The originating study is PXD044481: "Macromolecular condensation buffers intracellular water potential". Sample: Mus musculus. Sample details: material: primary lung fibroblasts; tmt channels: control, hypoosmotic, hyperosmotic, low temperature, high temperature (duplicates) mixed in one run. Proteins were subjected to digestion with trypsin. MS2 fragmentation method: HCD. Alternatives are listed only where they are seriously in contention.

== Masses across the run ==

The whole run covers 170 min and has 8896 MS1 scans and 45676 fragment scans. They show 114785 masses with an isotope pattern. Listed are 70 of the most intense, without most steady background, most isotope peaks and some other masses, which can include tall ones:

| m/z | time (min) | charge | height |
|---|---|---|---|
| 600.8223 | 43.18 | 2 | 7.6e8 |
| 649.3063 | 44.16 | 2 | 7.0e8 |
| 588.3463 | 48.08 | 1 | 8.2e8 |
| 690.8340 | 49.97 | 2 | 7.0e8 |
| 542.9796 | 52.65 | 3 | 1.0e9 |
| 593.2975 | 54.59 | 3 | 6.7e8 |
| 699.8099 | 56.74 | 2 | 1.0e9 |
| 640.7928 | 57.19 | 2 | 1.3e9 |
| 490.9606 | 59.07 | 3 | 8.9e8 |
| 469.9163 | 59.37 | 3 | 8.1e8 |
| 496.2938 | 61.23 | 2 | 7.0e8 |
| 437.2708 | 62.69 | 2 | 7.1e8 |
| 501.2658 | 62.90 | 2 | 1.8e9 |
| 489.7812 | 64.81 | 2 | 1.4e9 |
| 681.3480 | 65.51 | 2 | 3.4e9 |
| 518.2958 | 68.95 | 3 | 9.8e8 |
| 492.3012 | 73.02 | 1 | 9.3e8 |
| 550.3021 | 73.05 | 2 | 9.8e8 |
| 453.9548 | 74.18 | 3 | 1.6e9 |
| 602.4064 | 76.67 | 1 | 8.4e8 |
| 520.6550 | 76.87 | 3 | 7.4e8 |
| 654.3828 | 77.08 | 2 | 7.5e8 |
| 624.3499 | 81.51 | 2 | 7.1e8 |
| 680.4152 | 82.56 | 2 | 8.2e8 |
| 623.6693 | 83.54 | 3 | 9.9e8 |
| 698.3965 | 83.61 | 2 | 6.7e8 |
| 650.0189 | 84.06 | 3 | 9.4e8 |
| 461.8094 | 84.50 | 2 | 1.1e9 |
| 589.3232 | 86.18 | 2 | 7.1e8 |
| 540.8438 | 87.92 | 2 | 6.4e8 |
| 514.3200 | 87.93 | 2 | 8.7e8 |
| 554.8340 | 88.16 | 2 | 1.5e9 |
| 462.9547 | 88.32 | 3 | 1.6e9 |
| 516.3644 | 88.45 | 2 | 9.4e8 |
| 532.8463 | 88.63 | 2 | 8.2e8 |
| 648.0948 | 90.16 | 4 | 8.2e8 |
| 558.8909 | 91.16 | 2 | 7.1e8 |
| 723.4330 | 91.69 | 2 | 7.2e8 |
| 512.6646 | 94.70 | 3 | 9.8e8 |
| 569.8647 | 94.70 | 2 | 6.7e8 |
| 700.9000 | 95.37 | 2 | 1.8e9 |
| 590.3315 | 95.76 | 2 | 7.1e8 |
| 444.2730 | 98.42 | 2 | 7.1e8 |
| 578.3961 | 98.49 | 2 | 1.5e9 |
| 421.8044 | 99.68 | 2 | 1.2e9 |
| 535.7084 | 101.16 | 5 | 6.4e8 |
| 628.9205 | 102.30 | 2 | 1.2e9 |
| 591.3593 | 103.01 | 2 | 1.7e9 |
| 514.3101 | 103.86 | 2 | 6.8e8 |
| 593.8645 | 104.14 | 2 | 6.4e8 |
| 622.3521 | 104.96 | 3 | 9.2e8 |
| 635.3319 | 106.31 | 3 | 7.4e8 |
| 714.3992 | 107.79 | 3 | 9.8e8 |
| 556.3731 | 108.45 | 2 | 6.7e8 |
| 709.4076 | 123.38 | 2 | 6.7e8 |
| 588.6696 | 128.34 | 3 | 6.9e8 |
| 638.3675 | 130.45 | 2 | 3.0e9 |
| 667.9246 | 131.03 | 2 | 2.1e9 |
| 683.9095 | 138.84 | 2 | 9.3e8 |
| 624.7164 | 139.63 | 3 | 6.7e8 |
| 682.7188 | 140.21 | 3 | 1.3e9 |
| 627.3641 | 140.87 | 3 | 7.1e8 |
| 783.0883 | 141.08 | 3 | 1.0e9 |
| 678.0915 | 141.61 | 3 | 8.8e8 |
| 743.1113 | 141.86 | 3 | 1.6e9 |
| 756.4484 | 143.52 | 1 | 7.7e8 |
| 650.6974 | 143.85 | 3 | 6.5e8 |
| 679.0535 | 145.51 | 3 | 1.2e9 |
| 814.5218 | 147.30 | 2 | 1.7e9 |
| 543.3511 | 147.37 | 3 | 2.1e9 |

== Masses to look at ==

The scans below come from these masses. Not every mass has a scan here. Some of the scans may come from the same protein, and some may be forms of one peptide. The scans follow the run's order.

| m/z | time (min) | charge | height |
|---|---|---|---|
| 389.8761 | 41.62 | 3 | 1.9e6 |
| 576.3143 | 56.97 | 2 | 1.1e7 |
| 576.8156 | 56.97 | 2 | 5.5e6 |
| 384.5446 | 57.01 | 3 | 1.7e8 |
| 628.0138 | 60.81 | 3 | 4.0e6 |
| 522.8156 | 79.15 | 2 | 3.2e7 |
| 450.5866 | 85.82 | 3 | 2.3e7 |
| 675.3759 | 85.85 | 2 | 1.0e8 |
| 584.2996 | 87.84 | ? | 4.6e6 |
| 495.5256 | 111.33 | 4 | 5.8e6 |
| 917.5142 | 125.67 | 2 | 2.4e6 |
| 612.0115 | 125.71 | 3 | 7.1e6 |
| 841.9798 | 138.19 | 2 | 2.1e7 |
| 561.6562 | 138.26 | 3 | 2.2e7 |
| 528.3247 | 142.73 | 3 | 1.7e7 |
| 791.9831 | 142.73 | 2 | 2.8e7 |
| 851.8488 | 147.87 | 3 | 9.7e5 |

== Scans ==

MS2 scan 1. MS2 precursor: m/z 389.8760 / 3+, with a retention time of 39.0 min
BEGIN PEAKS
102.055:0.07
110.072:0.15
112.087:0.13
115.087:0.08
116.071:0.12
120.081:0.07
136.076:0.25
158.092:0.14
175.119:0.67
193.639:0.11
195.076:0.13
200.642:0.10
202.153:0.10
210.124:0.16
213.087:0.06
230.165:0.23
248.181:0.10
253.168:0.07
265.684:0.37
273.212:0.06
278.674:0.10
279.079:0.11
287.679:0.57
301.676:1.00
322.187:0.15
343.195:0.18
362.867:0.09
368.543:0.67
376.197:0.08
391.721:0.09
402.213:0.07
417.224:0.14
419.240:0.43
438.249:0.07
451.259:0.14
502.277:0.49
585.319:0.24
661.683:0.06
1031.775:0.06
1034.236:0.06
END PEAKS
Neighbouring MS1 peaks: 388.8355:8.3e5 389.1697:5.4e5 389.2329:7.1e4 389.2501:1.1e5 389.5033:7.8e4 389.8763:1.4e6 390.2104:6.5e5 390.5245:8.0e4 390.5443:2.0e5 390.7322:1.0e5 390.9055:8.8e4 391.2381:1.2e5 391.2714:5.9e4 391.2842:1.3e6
Candidate sequences:
  (+229.16)-RTDM(+15.99)PFR | 0.99
From: Alpha-N-acetylgalactosaminidase (Naga, Q9QWR8)
Peak identities: 112.087 is immonium R-NH3, 120.081 is immonium F, 158.092 is y1-NH3, 175.119 is y1, 193.639 is b1^2, 210.124 is y3^2, 301.676 is b3^2, 322.187 is y2, 368.543 is parent-CH4SO^3, 402.213 is y3-NH3, 419.240 is y3, 502.277 is y4-CH4SO, 585.319 is b3-NH3

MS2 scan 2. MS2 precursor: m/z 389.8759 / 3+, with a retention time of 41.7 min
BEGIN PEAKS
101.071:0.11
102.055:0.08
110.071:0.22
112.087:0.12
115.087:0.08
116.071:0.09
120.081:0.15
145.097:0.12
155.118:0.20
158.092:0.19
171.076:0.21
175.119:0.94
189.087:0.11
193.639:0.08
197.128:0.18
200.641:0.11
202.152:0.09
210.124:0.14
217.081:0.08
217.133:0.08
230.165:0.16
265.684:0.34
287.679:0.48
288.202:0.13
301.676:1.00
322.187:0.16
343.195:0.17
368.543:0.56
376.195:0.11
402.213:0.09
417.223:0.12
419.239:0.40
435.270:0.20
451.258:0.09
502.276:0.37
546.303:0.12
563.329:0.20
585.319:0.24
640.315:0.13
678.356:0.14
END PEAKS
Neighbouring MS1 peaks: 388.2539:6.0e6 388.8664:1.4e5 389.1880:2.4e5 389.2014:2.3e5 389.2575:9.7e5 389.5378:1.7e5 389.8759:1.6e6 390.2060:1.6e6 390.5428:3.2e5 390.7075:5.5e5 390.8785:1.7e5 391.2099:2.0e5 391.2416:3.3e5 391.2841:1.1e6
The same precursor as scan 1, but 3 min later. The peaks in common include that scan's b1^2, b3^2, y1, y2, y3 and y3^2.
Candidate sequences:
  (+229.16)-RTDM(+15.99)PFR | 0.98
From: Alpha-N-acetylgalactosaminidase (Naga, Q9QWR8)
Peak identities: 112.087 is immonium R-NH3, 120.081 is immonium F, 158.092 is y1-NH3, 175.119 is y1, 193.639 is b1^2, 210.124 is y3^2, 301.676 is b3^2, 322.187 is y2, 368.543 is parent-CH4SO^3, 402.213 is y3-NH3, 419.239 is y3, 502.276 is y4-CH4SO, 585.319 is b3-NH3

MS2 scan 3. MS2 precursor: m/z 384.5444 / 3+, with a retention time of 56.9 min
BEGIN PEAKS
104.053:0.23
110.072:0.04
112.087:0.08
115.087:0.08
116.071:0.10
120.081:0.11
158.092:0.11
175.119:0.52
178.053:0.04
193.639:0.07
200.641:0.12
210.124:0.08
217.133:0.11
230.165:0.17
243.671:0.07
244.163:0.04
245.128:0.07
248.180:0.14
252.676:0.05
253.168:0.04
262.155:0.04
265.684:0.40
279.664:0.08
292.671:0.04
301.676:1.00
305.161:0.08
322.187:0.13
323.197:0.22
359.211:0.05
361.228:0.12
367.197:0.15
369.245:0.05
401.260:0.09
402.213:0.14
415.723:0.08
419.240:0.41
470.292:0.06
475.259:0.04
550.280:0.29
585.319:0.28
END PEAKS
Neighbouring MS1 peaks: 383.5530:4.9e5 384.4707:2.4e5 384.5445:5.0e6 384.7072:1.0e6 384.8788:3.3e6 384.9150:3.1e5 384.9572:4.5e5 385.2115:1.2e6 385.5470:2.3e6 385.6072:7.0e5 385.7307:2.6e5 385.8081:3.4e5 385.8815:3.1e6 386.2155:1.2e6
Against scan 2, this peptide measures about 15.99 Da lighter. Shared peaks include that scan's b1^2, b3^2, y1, y2, y3 and y3^2.
Candidate sequences:
  (+229.16)-RTDMPFR | 0.99
From: Alpha-N-acetylgalactosaminidase (Naga, Q9QWR8)
Peak identities: 104.053 is immonium M, 112.087 is immonium R-NH3, 120.081 is immonium F, 158.092 is y1-NH3, 175.119 is y1, 193.639 is b1^2, 210.124 is y3^2, 217.133 is internal-PF-CO, 244.163 is b2^2, 245.128 is internal-PF, 292.671 is b3-H2O^2, 301.676 is b3^2, 305.161 is y2-NH3, 322.187 is y2, 367.197 is b4^2, 402.213 is y3-NH3, 415.723 is b5^2, 419.240 is y3, 470.292 is b2-NH3, 550.280 is y4, 585.319 is b3-NH3

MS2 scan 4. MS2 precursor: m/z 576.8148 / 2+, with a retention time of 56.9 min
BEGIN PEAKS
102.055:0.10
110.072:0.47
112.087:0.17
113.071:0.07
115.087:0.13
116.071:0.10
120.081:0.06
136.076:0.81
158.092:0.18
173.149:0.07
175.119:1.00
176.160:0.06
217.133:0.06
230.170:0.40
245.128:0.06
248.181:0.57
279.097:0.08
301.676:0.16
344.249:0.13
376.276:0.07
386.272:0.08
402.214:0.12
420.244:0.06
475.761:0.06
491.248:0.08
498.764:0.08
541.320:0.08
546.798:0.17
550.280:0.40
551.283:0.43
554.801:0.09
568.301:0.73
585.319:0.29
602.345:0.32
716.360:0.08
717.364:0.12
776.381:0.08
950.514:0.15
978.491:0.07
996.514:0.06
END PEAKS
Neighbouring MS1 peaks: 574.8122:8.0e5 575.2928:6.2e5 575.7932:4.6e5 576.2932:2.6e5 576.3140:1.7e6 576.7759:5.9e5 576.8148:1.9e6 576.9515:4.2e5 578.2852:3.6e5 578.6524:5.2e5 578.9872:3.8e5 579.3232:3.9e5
Candidate sequences:
  (+229.16)-RTDMPFR isolated at M+1 | 0.90
From: Alpha-N-acetylgalactosaminidase (Naga, Q9QWR8)
Peak identities: 112.087 is immonium R-NH3, 120.081 is immonium F, 158.092 is y1-NH3, 175.119 is y1, 230.170 is whole tag, 386.272 is b1, 402.214 is y3-NH3, 550.280 is y4, 551.283 is y4 isotope, 585.319 is b3-NH3, 602.345 is b3, 716.360 is b4-NH3, 717.364 is b4-NH3 isotope

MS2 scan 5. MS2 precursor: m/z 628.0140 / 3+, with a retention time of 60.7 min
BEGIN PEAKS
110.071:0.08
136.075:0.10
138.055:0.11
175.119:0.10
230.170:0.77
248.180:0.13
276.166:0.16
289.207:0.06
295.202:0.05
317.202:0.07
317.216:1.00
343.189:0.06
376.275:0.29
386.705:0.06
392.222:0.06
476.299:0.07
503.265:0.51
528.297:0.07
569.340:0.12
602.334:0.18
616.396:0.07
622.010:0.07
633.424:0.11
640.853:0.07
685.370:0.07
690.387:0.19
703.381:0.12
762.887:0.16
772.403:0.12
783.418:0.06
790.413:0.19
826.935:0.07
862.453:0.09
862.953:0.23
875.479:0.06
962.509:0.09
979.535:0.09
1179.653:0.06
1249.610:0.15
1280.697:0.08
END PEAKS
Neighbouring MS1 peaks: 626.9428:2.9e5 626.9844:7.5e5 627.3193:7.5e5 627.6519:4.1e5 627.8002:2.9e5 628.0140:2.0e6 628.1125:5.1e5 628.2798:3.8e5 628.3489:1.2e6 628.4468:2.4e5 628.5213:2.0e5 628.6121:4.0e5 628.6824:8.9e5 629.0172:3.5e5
Candidate sequences:
  (+229.16)-SADVTSLSGSDTRK(+229.16) | 0.99
From: Phosphatidylinositol 4-phosphate 3-kinase C2 domain-containing subunit alpha (Pik3c2a, Q61194)
Peak identities: 230.170 is whole tag, 289.207 is a1, 317.202 is b1, 317.216 is y3^2, 376.275 is y1, 503.265 is b3, 602.334 is b4, 616.396 is y3-NH3, 622.010 is parent-H2O^3, 633.424 is y3, 640.853 is y10^2, 685.370 is b5-H2O, 690.387 is y11^2, 703.381 is b5, 772.403 is b6-H2O, 783.418 is y13^2, 790.413 is b6, 875.479 is y6-NH3, 962.509 is y7-NH3, 979.535 is y7, 1179.653 is y9, 1249.610 is b11, 1280.697 is y10

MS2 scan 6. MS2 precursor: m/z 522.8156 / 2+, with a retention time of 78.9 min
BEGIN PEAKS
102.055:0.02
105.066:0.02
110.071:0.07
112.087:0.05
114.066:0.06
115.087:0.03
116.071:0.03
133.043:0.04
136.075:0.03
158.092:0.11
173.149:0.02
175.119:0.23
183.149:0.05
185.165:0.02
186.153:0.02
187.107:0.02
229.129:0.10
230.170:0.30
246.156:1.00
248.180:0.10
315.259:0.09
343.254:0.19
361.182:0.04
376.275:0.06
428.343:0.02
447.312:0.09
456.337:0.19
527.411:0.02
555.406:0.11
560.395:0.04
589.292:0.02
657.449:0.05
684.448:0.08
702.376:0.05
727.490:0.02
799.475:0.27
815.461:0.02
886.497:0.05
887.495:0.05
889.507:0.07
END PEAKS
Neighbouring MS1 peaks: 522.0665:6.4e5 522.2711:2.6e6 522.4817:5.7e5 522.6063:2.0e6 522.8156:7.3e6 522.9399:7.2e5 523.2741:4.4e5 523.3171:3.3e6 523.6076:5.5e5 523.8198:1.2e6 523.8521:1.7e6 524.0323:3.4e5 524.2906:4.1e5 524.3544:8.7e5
Candidate sequences:
  (+229.16)-IIVEDAR | 0.65
  (+229.16)-IIVEADR | 0.10
These differ by one swap of neighbours.
Peak identities (top candidate): 102.055 is immonium E, 112.087 is immonium R-NH3, 158.092 is y1-NH3, 175.119 is y1, 229.129 is y2-NH3, 230.170 is whole tag, 246.156 is y2, 315.259 is a1, 343.254 is b1, 361.182 is y3, 428.343 is a2, 456.337 is b2, 527.411 is a3, 555.406 is b3, 589.292 is y5, 684.448 is b4, 702.376 is y6, 799.475 is b5

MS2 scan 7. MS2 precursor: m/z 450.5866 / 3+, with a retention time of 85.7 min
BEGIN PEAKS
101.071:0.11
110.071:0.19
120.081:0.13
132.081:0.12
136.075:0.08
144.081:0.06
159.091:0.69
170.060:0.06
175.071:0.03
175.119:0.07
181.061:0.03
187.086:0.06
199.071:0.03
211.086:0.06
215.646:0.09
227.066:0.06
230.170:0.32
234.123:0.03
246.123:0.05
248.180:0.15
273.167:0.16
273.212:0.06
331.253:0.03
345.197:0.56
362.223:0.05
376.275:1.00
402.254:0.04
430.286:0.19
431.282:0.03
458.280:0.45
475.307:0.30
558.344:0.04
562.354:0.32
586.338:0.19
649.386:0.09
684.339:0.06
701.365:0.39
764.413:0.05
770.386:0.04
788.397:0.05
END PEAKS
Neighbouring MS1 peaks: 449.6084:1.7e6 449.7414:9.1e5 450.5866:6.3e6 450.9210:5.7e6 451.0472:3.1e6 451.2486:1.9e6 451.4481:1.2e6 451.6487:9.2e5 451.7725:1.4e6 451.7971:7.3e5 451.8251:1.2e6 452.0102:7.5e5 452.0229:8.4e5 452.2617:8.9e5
Candidate sequences:
  (+229.16)-DIQDSWK(+229.16) | 0.99
From: Alpha-N-acetylgalactosaminidase (Naga, Q9QWR8)
Peak identities: 101.071 is immonium Q, 159.091 is immonium W, 230.170 is whole tag, 273.167 is y2-NH3^2, 345.197 is b1, 376.275 is y1, 430.286 is a2, 458.280 is b2, 558.344 is a3, 562.354 is y2, 586.338 is b3, 649.386 is y3, 684.339 is b4-NH3, 701.365 is b4, 764.413 is y4, 770.386 is b5-H2O, 788.397 is b5

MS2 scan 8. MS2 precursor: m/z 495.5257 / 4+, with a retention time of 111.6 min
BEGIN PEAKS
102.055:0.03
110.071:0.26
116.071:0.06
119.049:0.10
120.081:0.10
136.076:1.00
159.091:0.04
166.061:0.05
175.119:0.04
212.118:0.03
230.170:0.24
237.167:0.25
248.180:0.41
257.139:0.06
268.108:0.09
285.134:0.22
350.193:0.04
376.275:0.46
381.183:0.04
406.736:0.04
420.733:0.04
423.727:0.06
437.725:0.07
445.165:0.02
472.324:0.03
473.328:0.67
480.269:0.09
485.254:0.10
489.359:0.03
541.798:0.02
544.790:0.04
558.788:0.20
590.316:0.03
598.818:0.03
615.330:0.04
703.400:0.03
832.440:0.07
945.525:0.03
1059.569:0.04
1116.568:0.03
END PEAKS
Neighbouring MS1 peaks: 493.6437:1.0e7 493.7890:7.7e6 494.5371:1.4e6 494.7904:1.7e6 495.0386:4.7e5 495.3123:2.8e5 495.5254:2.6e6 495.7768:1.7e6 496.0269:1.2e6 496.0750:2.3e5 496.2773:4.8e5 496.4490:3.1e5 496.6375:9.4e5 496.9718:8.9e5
Candidate sequences:
  (+229.16)-FHC(+57.02)SLLELNYPK(+229.16) | 0.99
From: Alpha-N-acetylgalactosaminidase (Naga, Q9QWR8)
Peak identities: 102.055 is immonium E, 110.071 is immonium H, 120.081 is immonium F, 136.076 is immonium Y, 230.170 is whole tag, 237.167 is y2^2, 376.275 is y1, 381.183 is b4^2, 437.725 is b5^2, 473.328 is y2, 558.788 is b7^2, 615.330 is b8^2, 1116.568 is b7

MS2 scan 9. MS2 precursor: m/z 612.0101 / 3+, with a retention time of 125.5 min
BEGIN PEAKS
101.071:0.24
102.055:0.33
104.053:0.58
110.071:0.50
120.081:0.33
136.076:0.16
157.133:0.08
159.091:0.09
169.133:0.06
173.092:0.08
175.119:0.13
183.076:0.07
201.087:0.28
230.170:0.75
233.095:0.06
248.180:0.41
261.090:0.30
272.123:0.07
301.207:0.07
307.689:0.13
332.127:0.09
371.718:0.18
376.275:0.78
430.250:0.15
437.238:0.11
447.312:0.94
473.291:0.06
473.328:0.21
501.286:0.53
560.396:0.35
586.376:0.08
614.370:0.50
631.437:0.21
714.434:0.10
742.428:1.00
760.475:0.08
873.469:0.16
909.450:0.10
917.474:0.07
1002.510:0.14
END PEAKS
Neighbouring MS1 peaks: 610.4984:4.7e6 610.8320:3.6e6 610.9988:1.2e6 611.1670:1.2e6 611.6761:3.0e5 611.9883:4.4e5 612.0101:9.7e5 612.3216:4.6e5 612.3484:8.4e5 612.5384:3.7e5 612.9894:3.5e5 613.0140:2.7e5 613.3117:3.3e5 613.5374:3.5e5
Candidate sequences:
  (+229.16)-AEALQMEAEALAK(+229.16) isolated at M+1 | 0.99
From: Phosphatidylinositol 4-phosphate 3-kinase C2 domain-containing subunit alpha (Pik3c2a, Q61194)
Peak identities: 101.071 is immonium Q, 102.055 is immonium E, 104.053 is immonium M, 173.092 is internal-EA-CO, 183.076 is internal-EA-H2O, 201.087 is internal-EA, 230.170 is whole tag, 233.095 is internal-ME-CO, 261.090 is internal-ME, 272.123 is internal-AEA, 301.207 is b1, 332.127 is internal-MEA, 376.275 is y1, 430.250 is b2, 447.312 is y2, 473.291 is a3, 501.286 is b3, 560.396 is y3, 586.376 is a4, 614.370 is b4, 631.437 is y4, 714.434 is a5, 742.428 is b5, 760.475 is y5, 873.469 is b6, 1002.510 is b7

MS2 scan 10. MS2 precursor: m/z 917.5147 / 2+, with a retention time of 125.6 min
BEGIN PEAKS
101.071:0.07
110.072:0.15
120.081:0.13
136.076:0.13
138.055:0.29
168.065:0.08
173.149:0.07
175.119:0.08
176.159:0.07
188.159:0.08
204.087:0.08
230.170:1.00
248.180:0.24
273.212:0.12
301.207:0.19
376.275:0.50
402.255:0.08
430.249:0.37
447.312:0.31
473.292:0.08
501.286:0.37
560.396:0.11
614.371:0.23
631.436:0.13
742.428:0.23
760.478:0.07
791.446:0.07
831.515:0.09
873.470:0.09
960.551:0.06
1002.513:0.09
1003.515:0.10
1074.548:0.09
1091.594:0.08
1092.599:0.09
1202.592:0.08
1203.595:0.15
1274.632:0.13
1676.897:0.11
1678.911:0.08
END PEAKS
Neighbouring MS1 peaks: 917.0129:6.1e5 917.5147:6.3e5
Candidate sequences:
  (+229.16)-AEALQMEAEALAK(+229.16) isolated at M+1 | 0.99
From: Phosphatidylinositol 4-phosphate 3-kinase C2 domain-containing subunit alpha (Pik3c2a, Q61194)
Peak identities: 101.071 is immonium Q, 230.170 is whole tag, 273.212 is a1, 301.207 is b1, 376.275 is y1, 402.255 is a2, 430.249 is b2, 447.312 is y2, 473.292 is a3, 501.286 is b3, 560.396 is y3, 614.371 is b4, 631.436 is y4, 742.428 is b5, 760.478 is y5, 831.515 is y6, 873.470 is b6, 960.551 is y7, 1002.513 is b7, 1003.515 is b7 isotope, 1091.594 is y8, 1092.599 is y8 isotope, 1202.592 is b9, 1203.595 is b9 isotope

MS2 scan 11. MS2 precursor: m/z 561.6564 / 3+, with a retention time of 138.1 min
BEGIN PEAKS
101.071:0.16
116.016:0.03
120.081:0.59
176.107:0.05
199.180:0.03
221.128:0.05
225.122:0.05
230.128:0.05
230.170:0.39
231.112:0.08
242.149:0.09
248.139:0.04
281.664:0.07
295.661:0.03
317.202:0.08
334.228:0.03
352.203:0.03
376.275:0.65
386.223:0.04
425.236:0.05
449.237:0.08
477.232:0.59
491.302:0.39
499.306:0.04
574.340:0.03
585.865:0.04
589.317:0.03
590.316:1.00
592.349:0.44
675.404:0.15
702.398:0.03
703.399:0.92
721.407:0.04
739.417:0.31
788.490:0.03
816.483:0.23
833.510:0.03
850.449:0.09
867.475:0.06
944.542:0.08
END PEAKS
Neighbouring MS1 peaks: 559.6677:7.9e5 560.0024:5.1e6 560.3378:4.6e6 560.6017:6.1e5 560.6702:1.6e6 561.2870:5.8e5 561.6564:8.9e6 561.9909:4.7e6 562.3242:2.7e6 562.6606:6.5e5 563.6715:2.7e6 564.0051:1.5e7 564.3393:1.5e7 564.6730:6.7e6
Candidate sequences:
  (+229.16)-SC(+57.02)LLLQFTDK(+229.16) | 0.99
From: Ras-related protein Rab-2A (Rab2a, P53994) (or a close relative)
Peak identities: 101.071 is immonium Q, 120.081 is immonium F, 230.170 is whole tag, 242.149 is internal-LQ, 317.202 is b1, 376.275 is y1, 425.236 is y5-H2O^2, 449.237 is a2, 477.232 is b2, 491.302 is y2, 574.340 is y3-H2O, 590.316 is b3, 592.349 is y3, 675.404 is a4, 703.399 is b4, 721.407 is y4-H2O, 739.417 is y4, 788.490 is a5, 816.483 is b5, 850.449 is y5-NH3, 867.475 is y5, 944.542 is b6

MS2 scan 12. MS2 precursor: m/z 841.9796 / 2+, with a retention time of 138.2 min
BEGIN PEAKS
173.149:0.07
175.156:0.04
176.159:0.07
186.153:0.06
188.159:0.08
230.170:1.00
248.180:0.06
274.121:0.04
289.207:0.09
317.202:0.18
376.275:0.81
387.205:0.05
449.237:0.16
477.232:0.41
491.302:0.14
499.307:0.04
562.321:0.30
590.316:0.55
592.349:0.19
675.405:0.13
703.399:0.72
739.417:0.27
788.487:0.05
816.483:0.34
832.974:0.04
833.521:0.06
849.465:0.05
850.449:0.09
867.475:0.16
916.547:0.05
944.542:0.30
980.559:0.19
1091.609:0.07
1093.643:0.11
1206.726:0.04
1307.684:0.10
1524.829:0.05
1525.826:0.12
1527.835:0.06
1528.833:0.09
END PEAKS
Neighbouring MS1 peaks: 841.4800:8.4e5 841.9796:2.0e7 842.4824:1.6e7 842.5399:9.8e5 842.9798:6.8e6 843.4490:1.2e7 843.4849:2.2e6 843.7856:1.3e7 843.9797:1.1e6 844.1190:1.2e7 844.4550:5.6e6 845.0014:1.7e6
Same neutral mass as scan 11, in a different charge state and at about the same time. The peaks in common include that scan's b4, b5, b6, y1, y2, y3, y4 and y5.
Candidate sequences:
  (+229.16)-SC(+57.02)LLLQFTDK(+229.16) | 0.99
From: Ras-related protein Rab-2A (Rab2a, P53994) (or a close relative)
Peak identities: 230.170 is whole tag, 274.121 is internal-C(+57.02)L, 289.207 is a1, 317.202 is b1, 376.275 is y1, 387.205 is internal-C(+57.02)LL, 449.237 is a2, 477.232 is b2, 491.302 is y2, 562.321 is a3, 590.316 is b3, 592.349 is y3, 675.405 is a4, 703.399 is b4, 739.417 is y4, 788.487 is a5, 816.483 is b5, 832.974 is parent-H2O^2, 849.465 is y5-H2O, 850.449 is y5-NH3, 867.475 is y5, 916.547 is a6, 944.542 is b6, 980.559 is y6, 1091.609 is b7, 1093.643 is y7, 1206.726 is y8, 1307.684 is b9

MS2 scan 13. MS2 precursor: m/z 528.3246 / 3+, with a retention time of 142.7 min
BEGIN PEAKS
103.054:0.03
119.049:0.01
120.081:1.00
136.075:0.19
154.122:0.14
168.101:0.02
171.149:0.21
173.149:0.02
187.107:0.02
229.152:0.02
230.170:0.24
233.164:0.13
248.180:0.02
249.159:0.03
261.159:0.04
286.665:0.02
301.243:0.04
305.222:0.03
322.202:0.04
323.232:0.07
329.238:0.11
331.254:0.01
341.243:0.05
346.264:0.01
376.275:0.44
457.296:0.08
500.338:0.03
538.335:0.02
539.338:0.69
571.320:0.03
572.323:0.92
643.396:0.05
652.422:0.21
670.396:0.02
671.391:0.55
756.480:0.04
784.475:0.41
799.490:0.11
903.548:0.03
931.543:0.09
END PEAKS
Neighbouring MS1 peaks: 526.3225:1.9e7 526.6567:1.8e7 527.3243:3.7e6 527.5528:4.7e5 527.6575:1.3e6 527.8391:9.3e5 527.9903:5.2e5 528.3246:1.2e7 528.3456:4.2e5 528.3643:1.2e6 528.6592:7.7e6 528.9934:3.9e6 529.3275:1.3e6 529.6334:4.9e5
Candidate sequences:
  (+229.16)-VQDVLFLYK(+229.16) | 0.99
From: Protein FAM234A (Fam234a, Q8C0Z1)
Peak identities: 120.081 is immonium F, 136.075 is immonium Y, 230.170 is whole tag, 233.164 is internal-LF-CO, 261.159 is internal-LF, 301.243 is a1, 329.238 is b1, 376.275 is y1, 457.296 is b2, 539.338 is y2, 572.323 is b3, 643.396 is a4, 652.422 is y3, 671.391 is b4, 756.480 is a5, 784.475 is b5, 799.490 is y4, 903.548 is a6, 931.543 is b6

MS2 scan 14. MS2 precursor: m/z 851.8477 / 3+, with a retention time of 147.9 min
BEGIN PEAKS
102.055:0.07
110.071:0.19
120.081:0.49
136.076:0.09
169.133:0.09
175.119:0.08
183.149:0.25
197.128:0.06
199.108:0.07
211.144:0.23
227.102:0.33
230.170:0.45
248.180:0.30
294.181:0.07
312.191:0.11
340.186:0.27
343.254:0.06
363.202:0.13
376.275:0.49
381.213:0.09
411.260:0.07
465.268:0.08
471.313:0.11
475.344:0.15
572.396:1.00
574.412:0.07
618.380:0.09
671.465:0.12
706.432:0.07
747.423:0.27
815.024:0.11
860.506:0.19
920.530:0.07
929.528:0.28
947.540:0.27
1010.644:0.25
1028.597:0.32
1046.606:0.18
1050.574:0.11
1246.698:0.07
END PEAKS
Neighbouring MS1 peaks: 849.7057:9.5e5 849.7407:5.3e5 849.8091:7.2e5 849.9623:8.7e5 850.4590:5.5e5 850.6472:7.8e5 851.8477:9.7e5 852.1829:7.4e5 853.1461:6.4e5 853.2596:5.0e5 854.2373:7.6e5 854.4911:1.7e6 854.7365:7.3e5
Candidate sequences:
  (+229.16)-QLFEISVPLTSVPELVPVK(+229.16) | 0.98
From: Vascular endothelial growth factor D (Vegfd, P97946)
Peak identities: 102.055 is immonium E, 120.081 is immonium F, 169.133 is internal-VP-CO, 183.149 is internal-PL-CO, 197.128 is internal-VP, 199.108 is internal-PE-CO, 211.144 is internal-PL, 227.102 is internal-PE, 230.170 is whole tag, 294.181 is internal-PLT-H2O, 312.191 is internal-PLT, 340.186 is internal-PEL, 376.275 is y1, 411.260 is internal-VPLT, 471.313 is b2, 475.344 is y2, 572.396 is y3, 618.380 is b3, 671.465 is y4, 747.423 is b4, 860.506 is b5, 929.528 is b6-H2O, 947.540 is b6, 1010.644 is y7, 1028.597 is b7-H2O, 1046.606 is b7

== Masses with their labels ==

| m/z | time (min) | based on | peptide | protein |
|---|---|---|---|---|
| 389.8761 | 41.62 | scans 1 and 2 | (+229.16)-RTDM(+15.99)PFR | Naga |
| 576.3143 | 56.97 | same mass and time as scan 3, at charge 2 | (+229.16)-RTDMPFR | Naga |
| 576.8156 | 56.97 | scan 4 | (+229.16)-RTDMPFR isolated at M+1 | Naga |
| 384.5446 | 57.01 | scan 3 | (+229.16)-RTDMPFR | Naga |
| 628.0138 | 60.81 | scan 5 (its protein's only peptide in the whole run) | (+229.16)-SADVTSLSGSDTRK(+229.16) | Pik3c2a (rests on one peptide) |
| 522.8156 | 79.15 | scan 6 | (+229.16)-IIVEDAR (uncertain) | - |
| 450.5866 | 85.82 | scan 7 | (+229.16)-DIQDSWK(+229.16) | Naga |
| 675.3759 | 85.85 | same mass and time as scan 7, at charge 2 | (+229.16)-DIQDSWK(+229.16) | Naga |
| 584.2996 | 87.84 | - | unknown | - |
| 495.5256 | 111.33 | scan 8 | (+229.16)-FHC(+57.02)SLLELNYPK(+229.16) | Naga |
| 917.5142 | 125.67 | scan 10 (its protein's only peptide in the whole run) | (+229.16)-AEALQMEAEALAK(+229.16) isolated at M+1 | Pik3c2a (rests on one peptide) |
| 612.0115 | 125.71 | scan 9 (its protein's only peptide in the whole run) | (+229.16)-AEALQMEAEALAK(+229.16) isolated at M+1 | Pik3c2a (rests on one peptide) |
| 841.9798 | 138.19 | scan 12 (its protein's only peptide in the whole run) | (+229.16)-SC(+57.02)LLLQFTDK(+229.16) | Rab2a (or a close relative) (rests on one peptide) |
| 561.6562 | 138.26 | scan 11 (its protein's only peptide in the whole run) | (+229.16)-SC(+57.02)LLLQFTDK(+229.16) | Rab2a (or a close relative) (rests on one peptide) |
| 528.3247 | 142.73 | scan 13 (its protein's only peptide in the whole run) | (+229.16)-VQDVLFLYK(+229.16) | Fam234a (rests on one peptide) |
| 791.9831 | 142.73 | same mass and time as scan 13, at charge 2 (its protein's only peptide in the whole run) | (+229.16)-VQDVLFLYK(+229.16) | Fam234a (rests on one peptide) |
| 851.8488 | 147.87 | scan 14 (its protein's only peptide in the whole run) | (+229.16)-QLFEISVPLTSVPELVPVK(+229.16) | Vegfd (rests on one peptide) |

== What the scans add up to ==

- Scans 1, 2, 3, 4, 7 and 8: 3 peptides of Alpha-N-acetylgalactosaminidase (Naga, Q9QWR8). These scans cover residues 217-223 and 344-362 of its 415 residues.
- Scans 5, 9 and 10: 2 peptides of Phosphatidylinositol 4-phosphate 3-kinase C2 domain-containing subunit alpha (Pik3c2a, Q61194). These scans cover residues 29-41 and 615-628 of its 1686 residues.